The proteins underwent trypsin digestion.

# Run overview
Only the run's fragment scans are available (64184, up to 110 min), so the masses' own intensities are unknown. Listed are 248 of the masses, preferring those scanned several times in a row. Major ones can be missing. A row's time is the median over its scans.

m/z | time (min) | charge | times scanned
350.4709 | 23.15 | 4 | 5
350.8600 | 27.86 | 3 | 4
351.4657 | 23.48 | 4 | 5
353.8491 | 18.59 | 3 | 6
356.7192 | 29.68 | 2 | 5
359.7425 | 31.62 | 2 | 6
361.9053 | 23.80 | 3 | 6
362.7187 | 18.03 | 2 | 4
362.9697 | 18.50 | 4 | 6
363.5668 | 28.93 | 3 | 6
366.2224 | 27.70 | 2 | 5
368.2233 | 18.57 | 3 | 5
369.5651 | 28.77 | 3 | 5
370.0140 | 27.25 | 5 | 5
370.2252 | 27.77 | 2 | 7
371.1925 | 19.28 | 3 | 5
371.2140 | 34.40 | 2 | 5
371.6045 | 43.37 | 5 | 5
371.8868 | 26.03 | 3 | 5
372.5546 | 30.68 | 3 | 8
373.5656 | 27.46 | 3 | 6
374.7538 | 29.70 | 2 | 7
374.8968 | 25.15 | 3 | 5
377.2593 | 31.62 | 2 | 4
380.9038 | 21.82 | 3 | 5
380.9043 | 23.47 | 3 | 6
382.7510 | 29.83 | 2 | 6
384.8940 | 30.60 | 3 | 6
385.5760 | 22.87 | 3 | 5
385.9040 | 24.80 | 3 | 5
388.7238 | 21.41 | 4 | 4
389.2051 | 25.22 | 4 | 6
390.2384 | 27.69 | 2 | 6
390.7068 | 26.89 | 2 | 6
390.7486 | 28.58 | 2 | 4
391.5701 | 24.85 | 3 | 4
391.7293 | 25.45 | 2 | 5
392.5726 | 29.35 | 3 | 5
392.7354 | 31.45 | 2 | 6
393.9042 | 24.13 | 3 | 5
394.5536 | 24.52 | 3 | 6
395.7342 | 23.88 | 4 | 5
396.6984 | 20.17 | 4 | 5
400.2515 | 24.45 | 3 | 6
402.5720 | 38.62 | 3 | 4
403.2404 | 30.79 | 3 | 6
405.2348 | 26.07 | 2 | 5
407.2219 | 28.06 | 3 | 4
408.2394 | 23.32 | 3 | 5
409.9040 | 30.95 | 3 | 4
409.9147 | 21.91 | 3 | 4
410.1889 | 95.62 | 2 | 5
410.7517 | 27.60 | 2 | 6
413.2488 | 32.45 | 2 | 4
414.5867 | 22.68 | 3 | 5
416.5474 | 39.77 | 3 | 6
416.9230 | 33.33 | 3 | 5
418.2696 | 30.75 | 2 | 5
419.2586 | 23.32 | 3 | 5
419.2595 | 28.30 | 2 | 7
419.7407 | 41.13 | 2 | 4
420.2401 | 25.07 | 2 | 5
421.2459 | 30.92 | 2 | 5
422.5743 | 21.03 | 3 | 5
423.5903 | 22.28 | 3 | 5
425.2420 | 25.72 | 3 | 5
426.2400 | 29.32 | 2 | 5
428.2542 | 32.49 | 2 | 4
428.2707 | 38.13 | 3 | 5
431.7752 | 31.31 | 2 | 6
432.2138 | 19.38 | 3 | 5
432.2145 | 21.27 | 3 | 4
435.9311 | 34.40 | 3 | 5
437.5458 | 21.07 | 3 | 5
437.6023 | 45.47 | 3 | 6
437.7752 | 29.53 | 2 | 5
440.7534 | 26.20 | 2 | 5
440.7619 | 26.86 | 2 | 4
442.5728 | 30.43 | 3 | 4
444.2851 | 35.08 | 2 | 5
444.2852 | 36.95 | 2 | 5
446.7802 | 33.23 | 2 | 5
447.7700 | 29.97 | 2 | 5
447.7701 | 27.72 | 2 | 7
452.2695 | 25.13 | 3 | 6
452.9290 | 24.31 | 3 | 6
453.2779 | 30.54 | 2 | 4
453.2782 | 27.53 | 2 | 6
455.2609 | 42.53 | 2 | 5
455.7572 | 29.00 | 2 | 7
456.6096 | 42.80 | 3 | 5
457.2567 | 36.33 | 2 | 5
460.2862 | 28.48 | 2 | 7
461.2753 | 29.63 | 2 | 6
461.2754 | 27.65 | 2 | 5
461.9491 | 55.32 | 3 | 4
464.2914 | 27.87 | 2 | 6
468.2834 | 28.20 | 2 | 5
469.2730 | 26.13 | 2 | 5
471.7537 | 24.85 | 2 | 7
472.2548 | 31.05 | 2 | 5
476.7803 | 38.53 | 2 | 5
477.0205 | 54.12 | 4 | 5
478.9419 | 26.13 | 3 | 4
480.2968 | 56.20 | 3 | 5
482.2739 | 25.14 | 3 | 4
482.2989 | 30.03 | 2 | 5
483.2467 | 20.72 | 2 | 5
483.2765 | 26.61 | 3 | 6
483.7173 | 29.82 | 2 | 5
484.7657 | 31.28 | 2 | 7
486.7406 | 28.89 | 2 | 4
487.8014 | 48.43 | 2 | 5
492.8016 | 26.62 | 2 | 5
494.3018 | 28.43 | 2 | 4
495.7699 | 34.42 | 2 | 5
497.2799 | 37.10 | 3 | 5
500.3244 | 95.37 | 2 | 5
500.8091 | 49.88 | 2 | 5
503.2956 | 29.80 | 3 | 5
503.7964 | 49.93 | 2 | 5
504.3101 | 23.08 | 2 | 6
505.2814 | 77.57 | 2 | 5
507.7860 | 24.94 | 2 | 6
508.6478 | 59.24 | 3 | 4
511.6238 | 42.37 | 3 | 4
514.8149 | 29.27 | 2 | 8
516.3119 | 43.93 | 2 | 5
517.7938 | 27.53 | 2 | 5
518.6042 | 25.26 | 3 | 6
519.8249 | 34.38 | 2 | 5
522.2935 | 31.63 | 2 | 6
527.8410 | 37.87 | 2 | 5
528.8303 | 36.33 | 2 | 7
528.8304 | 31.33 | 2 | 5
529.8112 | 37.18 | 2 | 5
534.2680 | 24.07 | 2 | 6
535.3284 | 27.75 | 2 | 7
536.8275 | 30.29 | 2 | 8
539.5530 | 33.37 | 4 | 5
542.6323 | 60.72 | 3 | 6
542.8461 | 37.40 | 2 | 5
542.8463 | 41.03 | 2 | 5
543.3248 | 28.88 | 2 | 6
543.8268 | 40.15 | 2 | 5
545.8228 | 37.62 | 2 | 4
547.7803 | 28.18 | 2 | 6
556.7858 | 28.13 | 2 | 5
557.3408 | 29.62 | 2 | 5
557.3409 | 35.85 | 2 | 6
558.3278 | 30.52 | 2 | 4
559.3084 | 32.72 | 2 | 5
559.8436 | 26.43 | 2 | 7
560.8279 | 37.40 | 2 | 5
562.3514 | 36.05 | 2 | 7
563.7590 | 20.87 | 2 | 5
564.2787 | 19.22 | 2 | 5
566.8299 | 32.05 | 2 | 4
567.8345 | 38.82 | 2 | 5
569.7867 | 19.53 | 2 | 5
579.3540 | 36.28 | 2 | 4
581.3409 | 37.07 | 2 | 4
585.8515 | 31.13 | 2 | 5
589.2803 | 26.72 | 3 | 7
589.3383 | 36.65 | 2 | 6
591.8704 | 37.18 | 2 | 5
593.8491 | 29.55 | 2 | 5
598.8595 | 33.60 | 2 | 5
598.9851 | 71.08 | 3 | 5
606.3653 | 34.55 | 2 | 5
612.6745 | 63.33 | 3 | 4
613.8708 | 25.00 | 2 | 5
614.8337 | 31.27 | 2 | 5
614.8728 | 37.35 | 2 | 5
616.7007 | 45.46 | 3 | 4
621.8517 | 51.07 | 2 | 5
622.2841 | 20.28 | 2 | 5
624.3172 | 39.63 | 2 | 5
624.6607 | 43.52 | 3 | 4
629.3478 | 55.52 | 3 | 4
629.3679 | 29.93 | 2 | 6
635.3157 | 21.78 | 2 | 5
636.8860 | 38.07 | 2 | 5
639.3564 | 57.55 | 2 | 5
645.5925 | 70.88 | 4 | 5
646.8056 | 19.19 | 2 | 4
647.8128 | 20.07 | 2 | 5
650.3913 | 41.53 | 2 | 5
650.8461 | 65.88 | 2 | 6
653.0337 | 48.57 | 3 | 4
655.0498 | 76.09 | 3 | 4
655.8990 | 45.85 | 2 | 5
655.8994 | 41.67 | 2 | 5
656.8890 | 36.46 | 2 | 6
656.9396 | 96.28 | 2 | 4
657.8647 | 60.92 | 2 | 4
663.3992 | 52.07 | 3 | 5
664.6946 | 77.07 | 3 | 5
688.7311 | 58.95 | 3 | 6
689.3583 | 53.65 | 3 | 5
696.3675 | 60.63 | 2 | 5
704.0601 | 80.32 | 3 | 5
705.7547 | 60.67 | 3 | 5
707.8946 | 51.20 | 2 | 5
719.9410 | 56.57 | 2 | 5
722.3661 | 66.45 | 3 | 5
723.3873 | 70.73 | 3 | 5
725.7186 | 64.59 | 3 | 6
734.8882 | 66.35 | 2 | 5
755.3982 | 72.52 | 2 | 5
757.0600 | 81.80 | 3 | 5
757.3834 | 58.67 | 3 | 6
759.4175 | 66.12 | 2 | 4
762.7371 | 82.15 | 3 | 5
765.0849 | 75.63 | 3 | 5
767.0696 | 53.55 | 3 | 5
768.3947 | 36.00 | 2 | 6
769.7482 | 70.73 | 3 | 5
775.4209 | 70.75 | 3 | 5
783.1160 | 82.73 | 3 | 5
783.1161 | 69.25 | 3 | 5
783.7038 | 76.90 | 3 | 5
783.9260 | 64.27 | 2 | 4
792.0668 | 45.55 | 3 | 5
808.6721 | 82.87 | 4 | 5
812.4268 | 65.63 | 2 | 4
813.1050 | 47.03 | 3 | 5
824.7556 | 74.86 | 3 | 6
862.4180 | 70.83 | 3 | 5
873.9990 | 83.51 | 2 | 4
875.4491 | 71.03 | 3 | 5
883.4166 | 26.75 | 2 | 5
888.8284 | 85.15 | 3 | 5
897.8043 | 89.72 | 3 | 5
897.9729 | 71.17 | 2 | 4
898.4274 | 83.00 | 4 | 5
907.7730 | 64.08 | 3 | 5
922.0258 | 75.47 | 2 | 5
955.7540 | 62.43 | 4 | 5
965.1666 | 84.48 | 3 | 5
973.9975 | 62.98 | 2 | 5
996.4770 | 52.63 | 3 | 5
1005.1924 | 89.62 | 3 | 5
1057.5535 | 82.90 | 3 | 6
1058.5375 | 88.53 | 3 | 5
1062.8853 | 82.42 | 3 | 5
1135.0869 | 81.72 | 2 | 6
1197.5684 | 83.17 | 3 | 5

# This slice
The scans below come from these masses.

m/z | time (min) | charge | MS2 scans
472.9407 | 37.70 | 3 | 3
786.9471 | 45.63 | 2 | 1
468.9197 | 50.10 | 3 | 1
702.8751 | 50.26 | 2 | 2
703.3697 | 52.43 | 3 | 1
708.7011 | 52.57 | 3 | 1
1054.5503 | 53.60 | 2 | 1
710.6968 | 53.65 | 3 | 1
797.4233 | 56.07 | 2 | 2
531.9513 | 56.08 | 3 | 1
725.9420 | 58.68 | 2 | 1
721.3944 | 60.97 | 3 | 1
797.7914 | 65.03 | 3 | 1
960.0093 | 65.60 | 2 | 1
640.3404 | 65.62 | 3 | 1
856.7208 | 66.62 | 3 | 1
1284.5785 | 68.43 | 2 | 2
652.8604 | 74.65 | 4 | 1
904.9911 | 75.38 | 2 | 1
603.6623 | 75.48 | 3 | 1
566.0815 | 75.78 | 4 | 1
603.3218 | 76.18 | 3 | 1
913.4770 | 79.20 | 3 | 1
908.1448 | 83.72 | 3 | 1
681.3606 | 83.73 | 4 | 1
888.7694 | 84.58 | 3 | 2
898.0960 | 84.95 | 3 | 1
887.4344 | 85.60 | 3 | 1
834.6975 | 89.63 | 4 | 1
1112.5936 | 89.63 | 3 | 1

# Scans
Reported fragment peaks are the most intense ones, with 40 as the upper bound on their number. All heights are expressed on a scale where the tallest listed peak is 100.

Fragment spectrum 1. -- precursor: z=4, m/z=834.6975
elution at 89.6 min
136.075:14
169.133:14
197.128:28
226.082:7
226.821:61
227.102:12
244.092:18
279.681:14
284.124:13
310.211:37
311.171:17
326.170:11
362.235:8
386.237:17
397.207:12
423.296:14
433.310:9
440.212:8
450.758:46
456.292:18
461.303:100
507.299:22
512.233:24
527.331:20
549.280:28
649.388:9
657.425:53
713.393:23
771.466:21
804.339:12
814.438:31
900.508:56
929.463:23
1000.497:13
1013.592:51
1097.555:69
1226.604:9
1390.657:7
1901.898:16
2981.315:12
Annotated peaks: {"Y immonium": 136.075, "internal VP-CO": 169.133, "internal VP": 197.128, "internal NE-H2O": 226.082, "internal PE": 227.102, "internal NE": 244.092, "internal PAD": 284.124, "internal LPV": 310.211, "internal PVN": 311.171, "internal PEV": 326.170, "b1": 362.235, "internal PEVA": 397.207, "internal LPVI": 423.296, "a2": 433.310, "internal PVNE": 440.212, "y4": 456.292, "b2": 461.303, "internal PEVAD": 512.233, "y5": 527.331, "y11^2": 549.280, "internal PVILPE": 649.388, "b4": 657.425, "y7": 713.393, "b5": 771.466, "y8": 814.438, "b6": 900.508, "y9": 929.463, "y10": 1000.497, "b7": 1013.592, "y11": 1097.555, "y12": 1226.604}
Rank 1: (tmtpro)-GVPVNELPVILPEVADYEPADTGEAPLAR (prob. 99%)

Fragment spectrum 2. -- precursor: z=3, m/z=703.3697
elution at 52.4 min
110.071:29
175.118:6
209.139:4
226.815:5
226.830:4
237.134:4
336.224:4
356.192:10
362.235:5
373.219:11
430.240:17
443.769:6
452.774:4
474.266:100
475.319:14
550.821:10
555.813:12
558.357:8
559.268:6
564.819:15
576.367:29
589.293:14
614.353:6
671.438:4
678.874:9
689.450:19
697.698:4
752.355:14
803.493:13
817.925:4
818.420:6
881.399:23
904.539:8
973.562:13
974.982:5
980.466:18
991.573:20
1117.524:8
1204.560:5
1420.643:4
Annotated peaks: {"H immonium": 110.071, "y1": 175.118, "internal HV-CO": 209.139, "internal HV": 237.134, "y3-NH3": 356.192, "b1": 362.235, "y3": 373.219, "y4": 474.266, "b2": 475.319, "b8-H2O^2": 555.813, "b3-H2O": 558.357, "y9^2": 559.268, "b8^2": 564.819, "b3": 576.367, "y5": 589.293, "b9^2": 614.353, "b4-H2O": 671.438, "b10^2": 678.874, "b4": 689.450, "p-NH3^3": 697.698, "y6": 752.355, "b5": 803.493, "b12^2": 817.925, "b12^2 M+1": 818.420, "y7": 881.399, "b6": 904.539, "b7-H2O": 973.562, "y8": 980.466, "b7": 991.573, "y9": 1117.524, "y10": 1204.560}
Rank 1: (tmtpro)-GITINTSHVEYDTPTR (prob. 99%)

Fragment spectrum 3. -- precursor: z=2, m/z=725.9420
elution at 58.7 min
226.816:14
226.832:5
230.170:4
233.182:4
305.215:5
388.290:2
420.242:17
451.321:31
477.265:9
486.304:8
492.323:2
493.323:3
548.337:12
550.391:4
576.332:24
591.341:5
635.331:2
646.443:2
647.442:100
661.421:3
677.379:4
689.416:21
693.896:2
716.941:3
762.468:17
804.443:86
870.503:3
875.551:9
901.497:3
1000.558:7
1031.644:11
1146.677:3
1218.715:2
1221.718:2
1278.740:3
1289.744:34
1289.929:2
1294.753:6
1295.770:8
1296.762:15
Annotated peaks: {"intact tag": 305.215, "b1": 420.242, "y1": 451.321, "b2": 477.265, "a3": 548.337, "y2": 550.391, "b3": 576.332, "y3": 647.442, "a4": 661.421, "b4": 689.416, "p-H2O^2": 716.941, "y4": 762.468, "b5": 804.443, "y5": 875.551, "b6": 901.497, "b7": 1000.558, "y7": 1031.644}
Rank 1: (tmtpro)-DGVIDPVK(tmtpro) (prob. 99%)

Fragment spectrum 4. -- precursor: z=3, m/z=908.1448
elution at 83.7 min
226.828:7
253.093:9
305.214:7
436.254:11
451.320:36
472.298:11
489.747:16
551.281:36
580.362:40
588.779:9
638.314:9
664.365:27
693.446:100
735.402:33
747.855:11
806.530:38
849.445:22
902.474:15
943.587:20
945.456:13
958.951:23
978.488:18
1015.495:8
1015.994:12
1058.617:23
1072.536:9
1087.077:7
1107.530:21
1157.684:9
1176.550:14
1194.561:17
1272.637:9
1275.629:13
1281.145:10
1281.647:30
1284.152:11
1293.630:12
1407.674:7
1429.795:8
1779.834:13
Annotated peaks: {"internal DH": 253.093, "intact tag": 305.214, "b1": 436.254, "y1": 451.320, "y5^2": 472.298, "b2": 551.281, "y2": 580.362, "b3": 664.365, "y3": 693.446, "b4": 735.402, "y4": 806.530, "b5": 849.445, "p-NH3^3": 902.474, "y5": 943.587, "b15^2": 958.951, "b6": 978.488, "b16^2": 1015.495, "b16^2 M+1": 1015.994, "y6": 1058.617, "b7": 1107.530, "y7": 1157.684, "b8-H2O": 1176.550, "b8": 1194.561, "b9-H2O": 1275.629, "b9": 1293.630, "b10": 1407.674, "y10": 1429.795, "b14": 1779.834}
Rank 1: (tmtpro)-MDIANEESVNSAVDHILEK(tmtpro) (prob. 99%)

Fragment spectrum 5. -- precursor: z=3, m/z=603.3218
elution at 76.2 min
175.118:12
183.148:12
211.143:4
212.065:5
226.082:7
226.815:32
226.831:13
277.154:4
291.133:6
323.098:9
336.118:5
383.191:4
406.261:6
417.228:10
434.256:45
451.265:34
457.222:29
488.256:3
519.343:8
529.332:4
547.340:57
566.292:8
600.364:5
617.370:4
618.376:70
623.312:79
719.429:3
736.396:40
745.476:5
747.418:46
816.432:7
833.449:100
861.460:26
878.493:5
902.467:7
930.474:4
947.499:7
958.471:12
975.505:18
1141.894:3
Annotated peaks: {"y1": 175.118, "internal PL-CO": 183.148, "internal PL": 211.143, "internal YL": 277.154, "internal GDY": 336.118, "internal PLGD": 383.191, "a1": 406.261, "y7^2": 417.228, "b1": 434.256, "y3": 451.265, "a2": 519.343, "b2-H2O": 529.332, "b2": 547.340, "y4": 566.292, "b3-H2O": 600.364, "b3": 618.376, "y5": 623.312, "a4": 719.429, "y6": 736.396, "b4": 747.418, "y7": 833.449, "b5": 861.460, "y8": 947.499, "b6-NH3": 958.471, "b6": 975.505}
Rank 1: (tmtpro)-ELAENNPLGDYLR (prob. 99%)

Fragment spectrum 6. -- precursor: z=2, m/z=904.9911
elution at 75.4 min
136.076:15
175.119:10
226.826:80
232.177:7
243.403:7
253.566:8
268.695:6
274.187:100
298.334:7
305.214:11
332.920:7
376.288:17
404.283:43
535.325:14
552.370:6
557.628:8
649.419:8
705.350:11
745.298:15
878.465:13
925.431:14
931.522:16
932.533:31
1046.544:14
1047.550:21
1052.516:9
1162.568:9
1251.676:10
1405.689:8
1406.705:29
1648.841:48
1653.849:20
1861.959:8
Annotated peaks: {"y1": 175.119, "y2": 274.187, "intact tag": 305.214, "a1": 376.288, "b1": 404.283, "b2": 535.325, "b5": 878.465, "y9": 931.522, "y10": 1046.544, "b7": 1052.516, "y13": 1405.689}
Rank 1: (tmtpro)-VMIDDSSVVIGDVR (prob. 99%)

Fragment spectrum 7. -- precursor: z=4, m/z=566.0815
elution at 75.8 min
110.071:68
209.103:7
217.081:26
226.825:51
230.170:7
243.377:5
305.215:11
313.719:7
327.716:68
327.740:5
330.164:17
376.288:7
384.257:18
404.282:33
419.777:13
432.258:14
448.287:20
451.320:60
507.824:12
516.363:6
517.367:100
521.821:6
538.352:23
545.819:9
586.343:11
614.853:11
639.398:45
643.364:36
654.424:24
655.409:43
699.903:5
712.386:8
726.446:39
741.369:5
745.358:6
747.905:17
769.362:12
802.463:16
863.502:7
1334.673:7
Annotated peaks: {"H immonium": 110.071, "internal HA": 209.103, "intact tag": 305.215, "b3^2": 327.716, "a1": 376.288, "b4^2": 384.257, "b1": 404.282, "b5^2": 419.777, "y5^2": 432.258, "b6^2": 448.287, "y1": 451.320, "b2": 517.367, "b7^2": 521.821, "y8^2": 545.819, "b8^2": 586.343, "b9^2": 614.853, "b10^2": 643.364, "b3": 654.424, "y3": 655.409, "b11^2": 699.903, "y11^2": 712.386, "y4": 726.446, "y12^2": 747.905, "y5": 863.502}
Rank 1: (tmtpro)-VIHLAGFEGGLHAGFK(tmtpro) (prob. 99%)

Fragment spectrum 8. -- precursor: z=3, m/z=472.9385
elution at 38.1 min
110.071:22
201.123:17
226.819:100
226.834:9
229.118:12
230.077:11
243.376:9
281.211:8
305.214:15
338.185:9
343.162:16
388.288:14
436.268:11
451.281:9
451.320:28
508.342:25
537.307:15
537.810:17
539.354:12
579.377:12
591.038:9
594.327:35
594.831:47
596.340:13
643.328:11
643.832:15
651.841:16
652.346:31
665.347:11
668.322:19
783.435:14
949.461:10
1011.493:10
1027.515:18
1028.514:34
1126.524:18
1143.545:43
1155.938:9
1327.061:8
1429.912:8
Annotated peaks: {"intact tag": 305.214, "y1": 451.320, "y2": 508.342, "y3": 579.377, "b3": 668.322}
Rank 1: (tmtpro)-M(ox)SEVAAGK(tmtpro) (prob. 90%)

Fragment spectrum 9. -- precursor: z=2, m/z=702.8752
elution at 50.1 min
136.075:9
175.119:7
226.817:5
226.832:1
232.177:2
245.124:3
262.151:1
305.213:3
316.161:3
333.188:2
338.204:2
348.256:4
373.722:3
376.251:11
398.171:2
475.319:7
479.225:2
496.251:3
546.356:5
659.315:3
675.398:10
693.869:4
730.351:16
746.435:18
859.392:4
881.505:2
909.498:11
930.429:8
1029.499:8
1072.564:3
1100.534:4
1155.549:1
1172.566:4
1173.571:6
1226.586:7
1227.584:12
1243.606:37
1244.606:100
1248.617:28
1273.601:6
Annotated peaks: {"Y immonium": 136.075, "y1": 175.119, "y2-NH3": 245.124, "y2": 262.151, "intact tag": 305.213, "y3-NH3": 316.161, "y3": 333.188, "a1": 348.256, "b1": 376.251, "internal AYY": 398.171, "b2": 475.319, "y4-NH3": 479.225, "y4": 496.251, "b3": 546.356, "y5": 659.315, "b4": 675.398, "p-H2O^2": 693.869, "y6": 730.351, "b5": 746.435, "y7": 859.392, "a6": 881.505, "b6": 909.498, "y8": 930.429, "y9": 1029.499, "b7": 1072.564}
Rank 1: (tmtpro)-AVAEAYYASR (prob. 99%)

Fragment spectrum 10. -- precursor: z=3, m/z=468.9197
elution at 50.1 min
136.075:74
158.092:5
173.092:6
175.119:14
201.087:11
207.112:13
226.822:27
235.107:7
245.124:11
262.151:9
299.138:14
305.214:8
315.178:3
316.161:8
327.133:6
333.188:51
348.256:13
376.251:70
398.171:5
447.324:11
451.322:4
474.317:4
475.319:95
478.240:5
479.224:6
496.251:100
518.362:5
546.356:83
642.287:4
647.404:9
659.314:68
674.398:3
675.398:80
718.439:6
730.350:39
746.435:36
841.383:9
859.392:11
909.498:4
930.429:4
Same neutral mass as scan 9, at another charge and at about the same time. Shared peaks include scan 9's y1, y2, y3, y4, y5, y6, y7 and y8.
Annotated peaks: {"Y immonium": 136.075, "y1-NH3": 158.092, "internal AE-CO": 173.092, "y1": 175.119, "internal AE": 201.087, "internal AY-CO": 207.112, "internal AY": 235.107, "y2-NH3": 245.124, "y2": 262.151, "internal YY-CO": 299.138, "intact tag": 305.214, "y3-H2O": 315.178, "y3-NH3": 316.161, "internal YY": 327.133, "y3": 333.188, "a1": 348.256, "b1": 376.251, "internal AYY": 398.171, "a2": 447.324, "b2": 475.319, "y4-H2O": 478.240, "y4-NH3": 479.224, "y4": 496.251, "a3": 518.362, "b3": 546.356, "y5-NH3": 642.287, "a4": 647.404, "y5": 659.314, "b4": 675.398, "a5": 718.439, "y6": 730.350, "b5": 746.435, "y7-H2O": 841.383, "y7": 859.392, "b6": 909.498, "y8": 930.429}
Rank 1: (tmtpro)-AVAEAYYASR (prob. 99%)

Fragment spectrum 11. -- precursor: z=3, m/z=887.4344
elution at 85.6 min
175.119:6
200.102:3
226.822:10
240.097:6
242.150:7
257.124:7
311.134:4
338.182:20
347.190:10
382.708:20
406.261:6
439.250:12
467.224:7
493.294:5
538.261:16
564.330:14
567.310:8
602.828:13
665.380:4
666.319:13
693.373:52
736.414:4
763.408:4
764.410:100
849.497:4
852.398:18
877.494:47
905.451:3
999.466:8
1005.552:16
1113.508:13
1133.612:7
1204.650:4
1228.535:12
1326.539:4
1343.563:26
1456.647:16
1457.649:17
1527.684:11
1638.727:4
Annotated peaks: {"y1": 175.119, "internal QA": 200.102, "internal LQ": 242.150, "internal QQ": 257.124, "y2": 338.182, "b1": 406.261, "y3": 467.224, "b2": 493.294, "y4": 538.261, "b3": 564.330, "a4": 665.380, "y5": 666.319, "b4": 693.373, "a5": 736.414, "b5": 764.410, "a6": 849.497, "y6": 852.398, "b6": 877.494, "y7": 999.466, "b7": 1005.552, "y8": 1113.508, "b8": 1133.612, "b9": 1204.650, "y9": 1228.535, "y10-NH3": 1326.539, "y10": 1343.563, "y11": 1456.647, "y11 M+1": 1457.649, "y12": 1527.684, "y13-NH3": 1638.727}
Rank 1: (tmtpro)-TSAEALQQAIDDNFWQAEYR (prob. 99%)

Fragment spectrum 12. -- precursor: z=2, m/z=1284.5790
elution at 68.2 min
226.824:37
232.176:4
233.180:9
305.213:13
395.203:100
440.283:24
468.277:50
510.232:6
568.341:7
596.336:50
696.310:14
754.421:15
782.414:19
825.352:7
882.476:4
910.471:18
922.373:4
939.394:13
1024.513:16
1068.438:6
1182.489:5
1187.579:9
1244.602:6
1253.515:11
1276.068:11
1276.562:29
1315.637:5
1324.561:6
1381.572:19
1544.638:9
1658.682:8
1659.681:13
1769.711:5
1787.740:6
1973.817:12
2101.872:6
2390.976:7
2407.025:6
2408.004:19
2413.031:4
Annotated peaks: {"intact tag": 305.213, "y3": 395.203, "a1": 440.283, "b1": 468.277, "y4": 510.232, "a2": 568.341, "b2": 596.336, "y5": 696.310, "a3": 754.421, "b3": 782.414, "y6": 825.352, "a4": 882.476, "b4": 910.471, "y7-NH3": 922.373, "y7": 939.394, "b5": 1024.513, "y8": 1068.438, "y9": 1182.489, "b6": 1187.579, "b7": 1244.602, "y10": 1253.515, "p-NH3^2": 1276.068, "p-NH3^2 M+1": 1276.562, "b8": 1315.637, "y11": 1324.561, "y12": 1381.572, "y13": 1544.638, "y14": 1658.682, "y14 M+1": 1659.681, "y15-NH3": 1769.711}
Rank 1: (tmtpro)-YQWQNYGAANENEWDGYR (prob. 99%)

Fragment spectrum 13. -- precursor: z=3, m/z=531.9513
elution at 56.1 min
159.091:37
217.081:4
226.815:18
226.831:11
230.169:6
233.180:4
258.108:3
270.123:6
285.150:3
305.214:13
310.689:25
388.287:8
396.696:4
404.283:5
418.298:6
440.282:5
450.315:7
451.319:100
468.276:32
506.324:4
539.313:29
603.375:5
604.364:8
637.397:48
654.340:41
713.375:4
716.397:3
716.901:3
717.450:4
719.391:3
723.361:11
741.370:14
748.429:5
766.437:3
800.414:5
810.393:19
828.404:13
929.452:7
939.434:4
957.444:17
Annotated peaks: {"W immonium": 159.091, "internal SE": 217.081, "intact tag": 305.214, "y2-NH3^2": 310.689, "a1": 440.282, "y1": 451.319, "b1": 468.276, "b2": 539.313, "y2": 637.397, "b3": 654.340, "a4": 713.375, "b4-H2O": 723.361, "b4": 741.370, "y3-H2O": 748.429, "y3": 766.437, "a5": 800.414, "b5-H2O": 810.393, "b5": 828.404, "a6": 929.452, "b6-H2O": 939.434, "b6": 957.444}
Rank 1: (tmtpro)-YADSSEWK(tmtpro) (prob. 99%)

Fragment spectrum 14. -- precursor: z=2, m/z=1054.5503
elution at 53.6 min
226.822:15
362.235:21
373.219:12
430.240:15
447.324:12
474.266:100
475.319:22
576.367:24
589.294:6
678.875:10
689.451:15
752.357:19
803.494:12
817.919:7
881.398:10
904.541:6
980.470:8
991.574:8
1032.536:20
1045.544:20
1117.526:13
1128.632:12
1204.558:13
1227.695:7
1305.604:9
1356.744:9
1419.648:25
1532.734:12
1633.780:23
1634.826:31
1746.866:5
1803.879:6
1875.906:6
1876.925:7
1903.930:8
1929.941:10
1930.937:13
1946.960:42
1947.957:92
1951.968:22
Same neutral mass as scan 2, in a different charge state. Recurring here: that scan's y3, y4, y5, y6, y7, y8, y9 and y10.
Annotated peaks: {"b1": 362.235, "y3": 373.219, "a2": 447.324, "y4": 474.266, "b2": 475.319, "b3": 576.367, "y5": 589.294, "b10^2": 678.875, "b4": 689.451, "y6": 752.357, "b5": 803.494, "b12^2": 817.919, "y7": 881.398, "b6": 904.541, "y8": 980.470, "b7": 991.574, "p-H2O^2": 1045.544, "y9": 1117.526, "b8": 1128.632, "y10": 1204.558, "b9": 1227.695, "y11": 1305.604, "b10": 1356.744, "y12": 1419.648, "y13": 1532.734, "y14": 1633.780, "b12": 1634.826, "y15": 1746.866}
Rank 1: (tmtpro)-GITINTSHVEYDTPTR (prob. 99%)

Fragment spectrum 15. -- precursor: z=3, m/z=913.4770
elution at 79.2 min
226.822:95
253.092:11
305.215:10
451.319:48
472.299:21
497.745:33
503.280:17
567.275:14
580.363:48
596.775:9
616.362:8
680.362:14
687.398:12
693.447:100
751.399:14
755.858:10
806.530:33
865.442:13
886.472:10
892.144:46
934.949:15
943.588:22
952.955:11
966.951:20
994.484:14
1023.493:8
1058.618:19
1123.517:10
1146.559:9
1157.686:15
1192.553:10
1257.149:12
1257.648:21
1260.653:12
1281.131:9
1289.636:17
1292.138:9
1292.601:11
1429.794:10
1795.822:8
Against scan 4, this peptide measures about 16.00 Da heavier. Recurring here: scan 4's y2, y3, y4, y5, y5^2, y6, y7 and y10. Moved by the same mass: scan 4's b2 to 567.275, b3 to 680.362, b4 to 751.399, b5 to 865.442, b6 to 994.484.
Annotated peaks: {"internal DH": 253.092, "intact tag": 305.215, "y1": 451.319, "y5^2": 472.299, "b2-CH4SO": 503.280, "b2": 567.275, "y2": 580.363, "b3-CH4SO": 616.362, "b3": 680.362, "b4-CH4SO": 687.398, "y3": 693.447, "b4": 751.399, "y4": 806.530, "b5": 865.442, "p-CH4SO^3": 892.144, "y5": 943.588, "b15^2": 966.951, "b6": 994.484, "b16^2": 1023.493, "y6": 1058.618, "b7": 1123.517, "b8-CH4SO": 1146.559, "y7": 1157.686, "b8-H2O": 1192.553, "b9-NH3": 1292.601, "y10": 1429.794, "b14": 1795.822}
Rank 1: (tmtpro)-M(ox)DIANEESVNSAVDHILEK(tmtpro) (prob. 99%)

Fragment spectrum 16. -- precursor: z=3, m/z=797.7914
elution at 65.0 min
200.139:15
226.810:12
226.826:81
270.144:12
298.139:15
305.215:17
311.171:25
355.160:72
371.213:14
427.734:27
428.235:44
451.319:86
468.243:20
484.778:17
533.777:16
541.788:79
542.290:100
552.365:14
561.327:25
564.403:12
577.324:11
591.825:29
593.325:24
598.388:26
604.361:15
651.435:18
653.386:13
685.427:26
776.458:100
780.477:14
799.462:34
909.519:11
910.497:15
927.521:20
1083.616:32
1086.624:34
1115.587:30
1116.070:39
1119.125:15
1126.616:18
Annotated peaks: {"intact tag": 305.215, "y1": 451.319, "y2": 564.403, "b5^2": 593.325, "y11^3": 604.361, "y3": 651.435, "p-CH4SO^3": 776.458, "y4": 780.477, "y5": 909.519}
Rank 1: (tmtpro)-M(ox)EK(tmtpro)GDLALEESLK(tmtpro) (prob. 90%)

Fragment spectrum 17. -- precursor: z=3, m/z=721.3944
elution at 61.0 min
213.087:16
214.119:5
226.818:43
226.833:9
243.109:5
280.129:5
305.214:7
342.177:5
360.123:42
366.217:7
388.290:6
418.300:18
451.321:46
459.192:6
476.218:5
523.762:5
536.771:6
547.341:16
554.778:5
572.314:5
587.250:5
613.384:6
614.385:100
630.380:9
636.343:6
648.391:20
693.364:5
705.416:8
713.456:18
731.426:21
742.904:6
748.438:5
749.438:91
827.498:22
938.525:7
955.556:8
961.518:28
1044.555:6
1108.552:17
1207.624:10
Annotated peaks: {"internal PD": 213.087, "internal NV": 214.119, "internal QN": 243.109, "intact tag": 305.214, "internal VQN": 342.177, "internal PDM(ox)": 360.123, "b1": 418.300, "y1": 451.321, "internal PDM(ox)V": 459.192, "b2": 547.341, "internal PDM(ox)VQ": 587.250, "y2": 614.385, "b3-H2O": 630.380, "b3": 648.391, "y3": 713.456, "b4-H2O": 731.426, "b4": 749.438, "y4": 827.498, "y5-NH3": 938.525, "y5": 955.556, "b6": 961.518, "b7-CH4SO": 1044.555, "b7": 1108.552, "b8": 1207.624}
Rank 1: (tmtpro)-IETTPDM(ox)VQNVYK(tmtpro) (prob. 99%)

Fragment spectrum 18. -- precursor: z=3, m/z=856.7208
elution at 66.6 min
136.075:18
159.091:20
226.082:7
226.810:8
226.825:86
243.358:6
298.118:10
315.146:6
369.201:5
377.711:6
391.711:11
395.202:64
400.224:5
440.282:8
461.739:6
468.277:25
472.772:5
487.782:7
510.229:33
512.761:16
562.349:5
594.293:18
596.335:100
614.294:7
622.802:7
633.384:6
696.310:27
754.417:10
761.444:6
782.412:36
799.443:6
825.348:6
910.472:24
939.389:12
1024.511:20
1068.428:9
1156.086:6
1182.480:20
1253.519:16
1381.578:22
The same neutral mass as scan 12, in a different charge state, but 2 min earlier. Recurring here: scan 12's y4, y5, y6, y7, y8, y9, y10 and y12.
Annotated peaks: {"Y immonium": 136.075, "W immonium": 159.091, "internal QW": 315.146, "y3": 395.202, "a1": 440.282, "b1": 468.277, "y4": 510.229, "b2": 596.335, "y5": 696.310, "a3": 754.417, "b3": 782.412, "y6": 825.348, "b4": 910.472, "y7": 939.389, "b5": 1024.511, "y8": 1068.428, "y9": 1182.480, "y10": 1253.519, "y12": 1381.578}
Rank 1: (tmtpro)-YQWQNYGAANENEWDGYR (prob. 99%)

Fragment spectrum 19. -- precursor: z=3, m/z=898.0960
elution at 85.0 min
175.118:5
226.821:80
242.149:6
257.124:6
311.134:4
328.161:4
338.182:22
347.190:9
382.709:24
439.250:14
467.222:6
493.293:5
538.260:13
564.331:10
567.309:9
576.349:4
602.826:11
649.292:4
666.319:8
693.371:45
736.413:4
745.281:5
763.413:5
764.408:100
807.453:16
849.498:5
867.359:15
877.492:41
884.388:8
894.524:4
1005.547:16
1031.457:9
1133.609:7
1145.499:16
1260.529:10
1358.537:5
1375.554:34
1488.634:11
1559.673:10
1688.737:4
Compared with scan 11, this peptide measures about 31.98 Da heavier. Recurring here: scan 11's b6, b7, b8, y1, y2, y3, y4 and y5. Shifted by that mass: that scan's y6 to 884.388, y7 to 1031.457, y8 to 1145.499, y9 to 1260.529, y10 to 1375.554.
Annotated peaks: {"y1": 175.118, "internal LQ": 242.149, "internal QQ": 257.124, "internal QQA": 328.161, "y2": 338.182, "y3": 467.222, "b2": 493.293, "y4": 538.260, "b3": 564.331, "y5-NH3": 649.292, "y5": 666.319, "b4": 693.371, "a5": 736.413, "b5": 764.408, "a6": 849.498, "y6-NH3": 867.359, "b6": 877.492, "y6": 884.388, "b7": 1005.547, "y7": 1031.457, "b8": 1133.609, "y8": 1145.499, "y9": 1260.529, "y10-NH3": 1358.537, "y10": 1375.554, "y11": 1488.634, "y12": 1559.673}
Rank 1: (tmtpro)-TSAEALQQAIDDNFW(diox)QAEYR (prob. 90%)

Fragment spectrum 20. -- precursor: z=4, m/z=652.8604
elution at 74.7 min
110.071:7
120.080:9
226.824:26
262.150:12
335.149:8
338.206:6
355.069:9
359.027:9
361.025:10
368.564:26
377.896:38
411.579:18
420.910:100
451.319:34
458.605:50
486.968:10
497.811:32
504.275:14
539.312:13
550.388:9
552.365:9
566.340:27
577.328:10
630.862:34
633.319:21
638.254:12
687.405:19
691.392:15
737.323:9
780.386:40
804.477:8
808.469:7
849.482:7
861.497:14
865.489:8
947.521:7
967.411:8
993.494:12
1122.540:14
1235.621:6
Annotated peaks: {"H immonium": 110.071, "F immonium": 120.080, "y2": 262.150, "b4^3": 377.896, "b5^3": 420.910, "b6^3": 458.605, "b3^2": 497.811, "y4": 504.275, "b8^3": 539.312, "b4^2": 566.340, "b9^3": 577.328, "b5^2": 630.862, "y5": 633.319, "b6^2": 687.405, "y6": 780.386, "b8^2": 808.469, "b9^2": 865.489, "y8": 993.494, "y9": 1122.540, "y10": 1235.621}
Rank 1: (tmtpro)-K(tmtpro)QEHELIENVFELESR (prob. 99%)

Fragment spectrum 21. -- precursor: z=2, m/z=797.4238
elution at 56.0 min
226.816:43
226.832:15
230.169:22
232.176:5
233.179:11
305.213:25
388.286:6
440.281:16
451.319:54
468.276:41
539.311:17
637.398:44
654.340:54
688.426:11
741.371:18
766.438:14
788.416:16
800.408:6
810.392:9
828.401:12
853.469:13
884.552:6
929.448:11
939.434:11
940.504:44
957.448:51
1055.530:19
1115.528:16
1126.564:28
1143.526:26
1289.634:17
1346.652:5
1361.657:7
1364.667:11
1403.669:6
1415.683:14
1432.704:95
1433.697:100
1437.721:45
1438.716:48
Same neutral mass as scan 13, at another charge and at about the same time. The peaks in common include that scan's b2, b3, b4, b5, b6, y1, y2 and y3.
Annotated peaks: {"intact tag": 305.213, "a1": 440.281, "y1": 451.319, "b1": 468.276, "b2": 539.311, "y2": 637.398, "b3": 654.340, "b4": 741.371, "y3": 766.438, "p-H2O^2": 788.416, "a5": 800.408, "b5-H2O": 810.392, "b5": 828.401, "y4": 853.469, "a6": 929.448, "b6-H2O": 939.434, "y5": 940.504, "b6": 957.448, "y6": 1055.530, "a7": 1115.528, "y7": 1126.564, "b7": 1143.526}
Rank 1: (tmtpro)-YADSSEWK(tmtpro) (prob. 99%)

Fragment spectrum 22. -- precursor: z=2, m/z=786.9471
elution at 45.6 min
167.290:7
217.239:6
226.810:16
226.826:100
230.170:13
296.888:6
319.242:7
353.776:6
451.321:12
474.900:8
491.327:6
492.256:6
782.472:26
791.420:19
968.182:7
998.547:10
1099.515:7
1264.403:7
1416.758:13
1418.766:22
Annotated peaks: {"y1": 451.321, "y4": 782.472, "b6": 791.420, "y6": 998.547}
Rank 1: (tmtpro)-GGGVSEPAYK(tmtpro) (prob. 90%)

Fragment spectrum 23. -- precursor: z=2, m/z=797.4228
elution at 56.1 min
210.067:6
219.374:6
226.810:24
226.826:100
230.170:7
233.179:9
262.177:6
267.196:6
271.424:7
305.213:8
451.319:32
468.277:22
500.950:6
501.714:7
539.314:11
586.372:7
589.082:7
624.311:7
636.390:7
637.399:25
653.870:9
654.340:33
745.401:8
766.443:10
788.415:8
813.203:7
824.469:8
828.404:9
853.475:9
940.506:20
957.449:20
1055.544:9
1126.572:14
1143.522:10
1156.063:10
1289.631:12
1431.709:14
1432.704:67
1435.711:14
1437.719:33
The same neutral mass as scan 13, at another charge and at about the same time. The peaks in common include that scan's b1, b2, b3, b5, b6, y1, y2 and y3.
Annotated peaks: {"intact tag": 305.213, "y1": 451.319, "b1": 468.277, "b2": 539.314, "y2": 637.399, "b3": 654.340, "y3": 766.443, "p-H2O^2": 788.415, "b5": 828.404, "y4": 853.475, "y5": 940.506, "b6": 957.449, "y6": 1055.544, "y7": 1126.572, "b7": 1143.522}
Rank 1: (tmtpro)-YADSSEWK(tmtpro) (prob. 99%)

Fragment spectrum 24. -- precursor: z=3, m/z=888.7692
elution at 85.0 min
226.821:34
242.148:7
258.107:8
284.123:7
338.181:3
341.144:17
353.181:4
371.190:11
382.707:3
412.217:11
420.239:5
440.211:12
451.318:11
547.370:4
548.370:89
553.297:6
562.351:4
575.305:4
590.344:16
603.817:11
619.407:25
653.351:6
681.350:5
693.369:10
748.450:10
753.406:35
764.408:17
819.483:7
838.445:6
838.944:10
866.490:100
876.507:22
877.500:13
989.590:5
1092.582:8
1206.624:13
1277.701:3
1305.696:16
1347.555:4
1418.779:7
Annotated peaks: {"y2": 338.181, "b4": 693.369, "b5": 764.408, "b6": 877.500, "y10": 1347.555}
Rank 1: (tmtpro)-TSAEALQQAIDDNFW(kyn)QAEYR (prob. 35%)

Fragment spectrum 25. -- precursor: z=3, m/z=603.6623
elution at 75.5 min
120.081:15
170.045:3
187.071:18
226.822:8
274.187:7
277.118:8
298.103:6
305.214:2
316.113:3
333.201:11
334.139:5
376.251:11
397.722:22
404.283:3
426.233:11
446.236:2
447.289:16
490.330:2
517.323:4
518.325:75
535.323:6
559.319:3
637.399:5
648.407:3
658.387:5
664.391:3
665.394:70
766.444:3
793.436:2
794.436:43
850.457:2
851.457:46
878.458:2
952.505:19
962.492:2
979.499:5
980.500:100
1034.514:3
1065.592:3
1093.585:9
Same neutral mass as scan 6, at another charge and at about the same time. The peaks in common include scan 6's b1, b2, b5 and y2.
Annotated peaks: {"y2": 274.187, "intact tag": 305.214, "b1": 404.283, "y4": 446.236, "b2": 535.323, "y5": 559.319, "b3": 648.407, "y6": 658.387, "b5": 878.458, "b7-H2O": 1034.514}
Rank 1: (tmtpro)-VMIDDSSVVIGDVR (prob. 90%)

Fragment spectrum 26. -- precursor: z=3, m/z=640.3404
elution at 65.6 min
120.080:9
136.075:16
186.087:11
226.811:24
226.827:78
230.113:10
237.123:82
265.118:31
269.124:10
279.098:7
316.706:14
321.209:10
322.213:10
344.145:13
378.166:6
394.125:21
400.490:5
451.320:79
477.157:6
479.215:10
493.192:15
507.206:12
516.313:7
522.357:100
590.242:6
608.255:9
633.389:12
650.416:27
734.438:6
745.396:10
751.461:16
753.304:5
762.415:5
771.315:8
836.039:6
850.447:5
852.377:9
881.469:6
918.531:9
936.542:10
Annotated peaks: {"Y immonium": 136.075, "internal GQ": 186.087, "internal QT": 230.113, "a2": 237.123, "b2": 265.118, "internal DY": 279.098, "internal LDD": 344.145, "internal DYV": 378.166, "internal DDY": 394.125, "y1": 451.320, "internal DDYV": 493.192, "internal YLDD": 507.206, "y7-H2O^2": 516.313, "y2": 522.357, "b5-H2O": 590.242, "b5": 608.255, "y3-NH3": 633.389, "y3": 650.416, "y4-NH3": 734.438, "y4": 751.461, "b6-H2O": 753.304, "b6": 771.315, "b7-H2O": 852.377, "y6-H2O": 918.531, "y6": 936.542}
Rank 1: TYLDDYVIGQTQAK(tmtpro) (prob. 99%)

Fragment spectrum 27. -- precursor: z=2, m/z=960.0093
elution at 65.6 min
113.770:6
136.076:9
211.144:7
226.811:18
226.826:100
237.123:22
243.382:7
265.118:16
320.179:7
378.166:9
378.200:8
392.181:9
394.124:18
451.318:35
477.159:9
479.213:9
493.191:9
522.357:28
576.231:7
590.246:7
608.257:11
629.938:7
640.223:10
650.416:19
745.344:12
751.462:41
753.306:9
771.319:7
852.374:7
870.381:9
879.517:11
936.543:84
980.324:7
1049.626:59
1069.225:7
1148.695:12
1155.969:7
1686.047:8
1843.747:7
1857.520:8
The same neutral mass as scan 26, at another charge and at about the same time. Recurring here: that scan's b2, b5, b6, y1, y2, y3, y4 and y6.
Annotated peaks: {"Y immonium": 136.076, "a2": 237.123, "b2": 265.118, "internal DYV": 378.166, "b3": 378.200, "internal YLD": 392.181, "internal DDY": 394.124, "y1": 451.318, "internal DDYV": 493.191, "y2": 522.357, "b5-H2O": 590.246, "b5": 608.257, "y3": 650.416, "y4": 751.462, "b6-H2O": 753.306, "b6": 771.319, "b7-H2O": 852.374, "b7": 870.381, "y5": 879.517, "y6": 936.543, "y7": 1049.626, "y8": 1148.695}
Rank 1: TYLDDYVIGQTQAK(tmtpro) (prob. 99%)

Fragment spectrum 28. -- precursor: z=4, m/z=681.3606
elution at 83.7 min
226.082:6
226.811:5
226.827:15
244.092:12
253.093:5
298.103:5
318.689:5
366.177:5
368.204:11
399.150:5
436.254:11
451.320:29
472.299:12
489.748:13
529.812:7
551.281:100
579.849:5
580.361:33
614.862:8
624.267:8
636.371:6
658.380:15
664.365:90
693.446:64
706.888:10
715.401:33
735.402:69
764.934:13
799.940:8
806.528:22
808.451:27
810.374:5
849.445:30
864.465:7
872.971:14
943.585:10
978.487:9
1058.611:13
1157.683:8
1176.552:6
The same neutral mass as scan 4, in a different charge state and at about the same time. Recurring here: scan 4's y1, y2, y3, y4, y5, y5^2, y6 and y7.
Annotated peaks: {"internal NE-H2O": 226.082, "internal NE": 244.092, "internal DH": 253.093, "internal DHI": 366.177, "b1": 436.254, "y1": 451.320, "y5^2": 472.299, "y6^2": 529.812, "b2": 551.281, "y2": 580.361, "y8^2": 614.862, "a3": 636.371, "y9^2": 658.380, "b3": 664.365, "y3": 693.446, "y10-NH3^2": 706.888, "y10^2": 715.401, "b4": 735.402, "y11^2": 764.934, "y12-NH3^2": 799.940, "y4": 806.528, "y12^2": 808.451, "b5": 849.445, "y13-NH3^2": 864.465, "y13^2": 872.971, "y5": 943.585, "b6": 978.487, "y6": 1058.611, "y7": 1157.683, "b8-H2O": 1176.552}
Rank 1: (tmtpro)-MDIANEESVNSAVDHILEK(tmtpro) (prob. 99%)

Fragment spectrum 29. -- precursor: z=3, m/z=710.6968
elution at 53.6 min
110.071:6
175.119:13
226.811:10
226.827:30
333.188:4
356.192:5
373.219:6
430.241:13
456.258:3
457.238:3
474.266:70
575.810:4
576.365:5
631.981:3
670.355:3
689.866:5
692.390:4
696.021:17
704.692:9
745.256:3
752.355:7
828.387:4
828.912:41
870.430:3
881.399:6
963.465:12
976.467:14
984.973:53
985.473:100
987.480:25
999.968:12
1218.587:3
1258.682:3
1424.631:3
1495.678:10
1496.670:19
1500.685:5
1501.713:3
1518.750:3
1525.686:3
Annotated peaks: -
Rank 1: no reliable match

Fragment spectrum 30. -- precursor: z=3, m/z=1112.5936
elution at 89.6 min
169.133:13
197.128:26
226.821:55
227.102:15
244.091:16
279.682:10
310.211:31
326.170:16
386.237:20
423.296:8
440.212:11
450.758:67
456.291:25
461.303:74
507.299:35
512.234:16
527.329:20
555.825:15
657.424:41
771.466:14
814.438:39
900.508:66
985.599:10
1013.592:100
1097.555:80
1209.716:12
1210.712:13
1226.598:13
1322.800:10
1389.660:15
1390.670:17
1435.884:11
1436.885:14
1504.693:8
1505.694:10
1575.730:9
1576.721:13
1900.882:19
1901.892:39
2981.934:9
The same neutral mass as scan 1, at another charge and at about the same time. Recurring here: scan 1's b5, b6, b7, y4, y5, y8, y11 and y12.
Annotated peaks: {"internal VP-CO": 169.133, "internal VP": 197.128, "internal PE": 227.102, "internal NE": 244.091, "internal LPV": 310.211, "internal PEV": 326.170, "internal LPVI": 423.296, "internal PVNE": 440.212, "y4": 456.291, "b2": 461.303, "internal PEVAD": 512.234, "y5": 527.329, "b4": 657.424, "b5": 771.466, "y8": 814.438, "b6": 900.508, "a7": 985.599, "b7": 1013.592, "y11": 1097.555, "b9": 1209.716, "b9 M+1": 1210.712, "y12": 1226.598, "b10": 1322.800, "y13": 1389.660, "y13 M+1": 1390.670, "b11": 1435.884, "b11 M+1": 1436.885, "y14": 1504.693, "y14 M+1": 1505.694, "y15": 1575.730, "y15 M+1": 1576.721, "y18": 1900.882, "y18 M+1": 1901.892}
Rank 1: (tmtpro)-GVPVNELPVILPEVADYEPADTGEAPLAR (prob. 99%)

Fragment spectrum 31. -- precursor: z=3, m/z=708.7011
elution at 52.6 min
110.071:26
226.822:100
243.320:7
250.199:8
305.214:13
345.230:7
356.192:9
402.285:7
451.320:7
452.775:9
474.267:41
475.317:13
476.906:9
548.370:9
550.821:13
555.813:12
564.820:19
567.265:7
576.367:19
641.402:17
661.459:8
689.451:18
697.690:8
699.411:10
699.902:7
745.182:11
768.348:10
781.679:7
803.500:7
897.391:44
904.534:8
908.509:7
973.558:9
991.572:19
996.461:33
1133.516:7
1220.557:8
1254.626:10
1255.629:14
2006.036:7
Annotated peaks: -
Rank 1: no peptide assigned

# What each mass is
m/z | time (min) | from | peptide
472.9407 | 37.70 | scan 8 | (tmtpro)-M(ox)SEVAAGK(tmtpro)
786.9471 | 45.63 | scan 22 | (tmtpro)-GGGVSEPAYK(tmtpro)
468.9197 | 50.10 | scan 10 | (tmtpro)-AVAEAYYASR
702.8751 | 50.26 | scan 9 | (tmtpro)-AVAEAYYASR
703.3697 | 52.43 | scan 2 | (tmtpro)-GITINTSHVEYDTPTR
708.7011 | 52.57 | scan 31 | unknown
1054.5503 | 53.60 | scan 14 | (tmtpro)-GITINTSHVEYDTPTR
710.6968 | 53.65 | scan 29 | unknown
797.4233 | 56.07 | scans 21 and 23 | (tmtpro)-YADSSEWK(tmtpro)
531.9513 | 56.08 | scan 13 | (tmtpro)-YADSSEWK(tmtpro)
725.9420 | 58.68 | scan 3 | (tmtpro)-DGVIDPVK(tmtpro)
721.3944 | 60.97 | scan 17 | (tmtpro)-IETTPDM(ox)VQNVYK(tmtpro)
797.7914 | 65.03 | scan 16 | (tmtpro)-M(ox)EK(tmtpro)GDLALEESLK(tmtpro)
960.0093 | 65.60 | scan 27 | TYLDDYVIGQTQAK(tmtpro)
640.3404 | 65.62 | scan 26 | TYLDDYVIGQTQAK(tmtpro)
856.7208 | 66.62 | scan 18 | (tmtpro)-YQWQNYGAANENEWDGYR
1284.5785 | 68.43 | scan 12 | (tmtpro)-YQWQNYGAANENEWDGYR
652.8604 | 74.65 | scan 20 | (tmtpro)-K(tmtpro)QEHELIENVFELESR
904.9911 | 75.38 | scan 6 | (tmtpro)-VMIDDSSVVIGDVR
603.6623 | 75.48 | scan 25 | (tmtpro)-VMIDDSSVVIGDVR
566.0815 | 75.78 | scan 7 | (tmtpro)-VIHLAGFEGGLHAGFK(tmtpro)
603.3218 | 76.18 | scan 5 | (tmtpro)-ELAENNPLGDYLR
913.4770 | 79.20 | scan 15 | (tmtpro)-M(ox)DIANEESVNSAVDHILEK(tmtpro)
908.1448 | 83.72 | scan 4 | (tmtpro)-MDIANEESVNSAVDHILEK(tmtpro)
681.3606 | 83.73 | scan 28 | (tmtpro)-MDIANEESVNSAVDHILEK(tmtpro)
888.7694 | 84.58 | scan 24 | (tmtpro)-TSAEALQQAIDDNFW(kyn)QAEYR (only a guess)
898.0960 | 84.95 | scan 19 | (tmtpro)-TSAEALQQAIDDNFW(diox)QAEYR
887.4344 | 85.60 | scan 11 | (tmtpro)-TSAEALQQAIDDNFWQAEYR
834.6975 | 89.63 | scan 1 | (tmtpro)-GVPVNELPVILPEVADYEPADTGEAPLAR
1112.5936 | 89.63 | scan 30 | (tmtpro)-GVPVNELPVILPEVADYEPADTGEAPLAR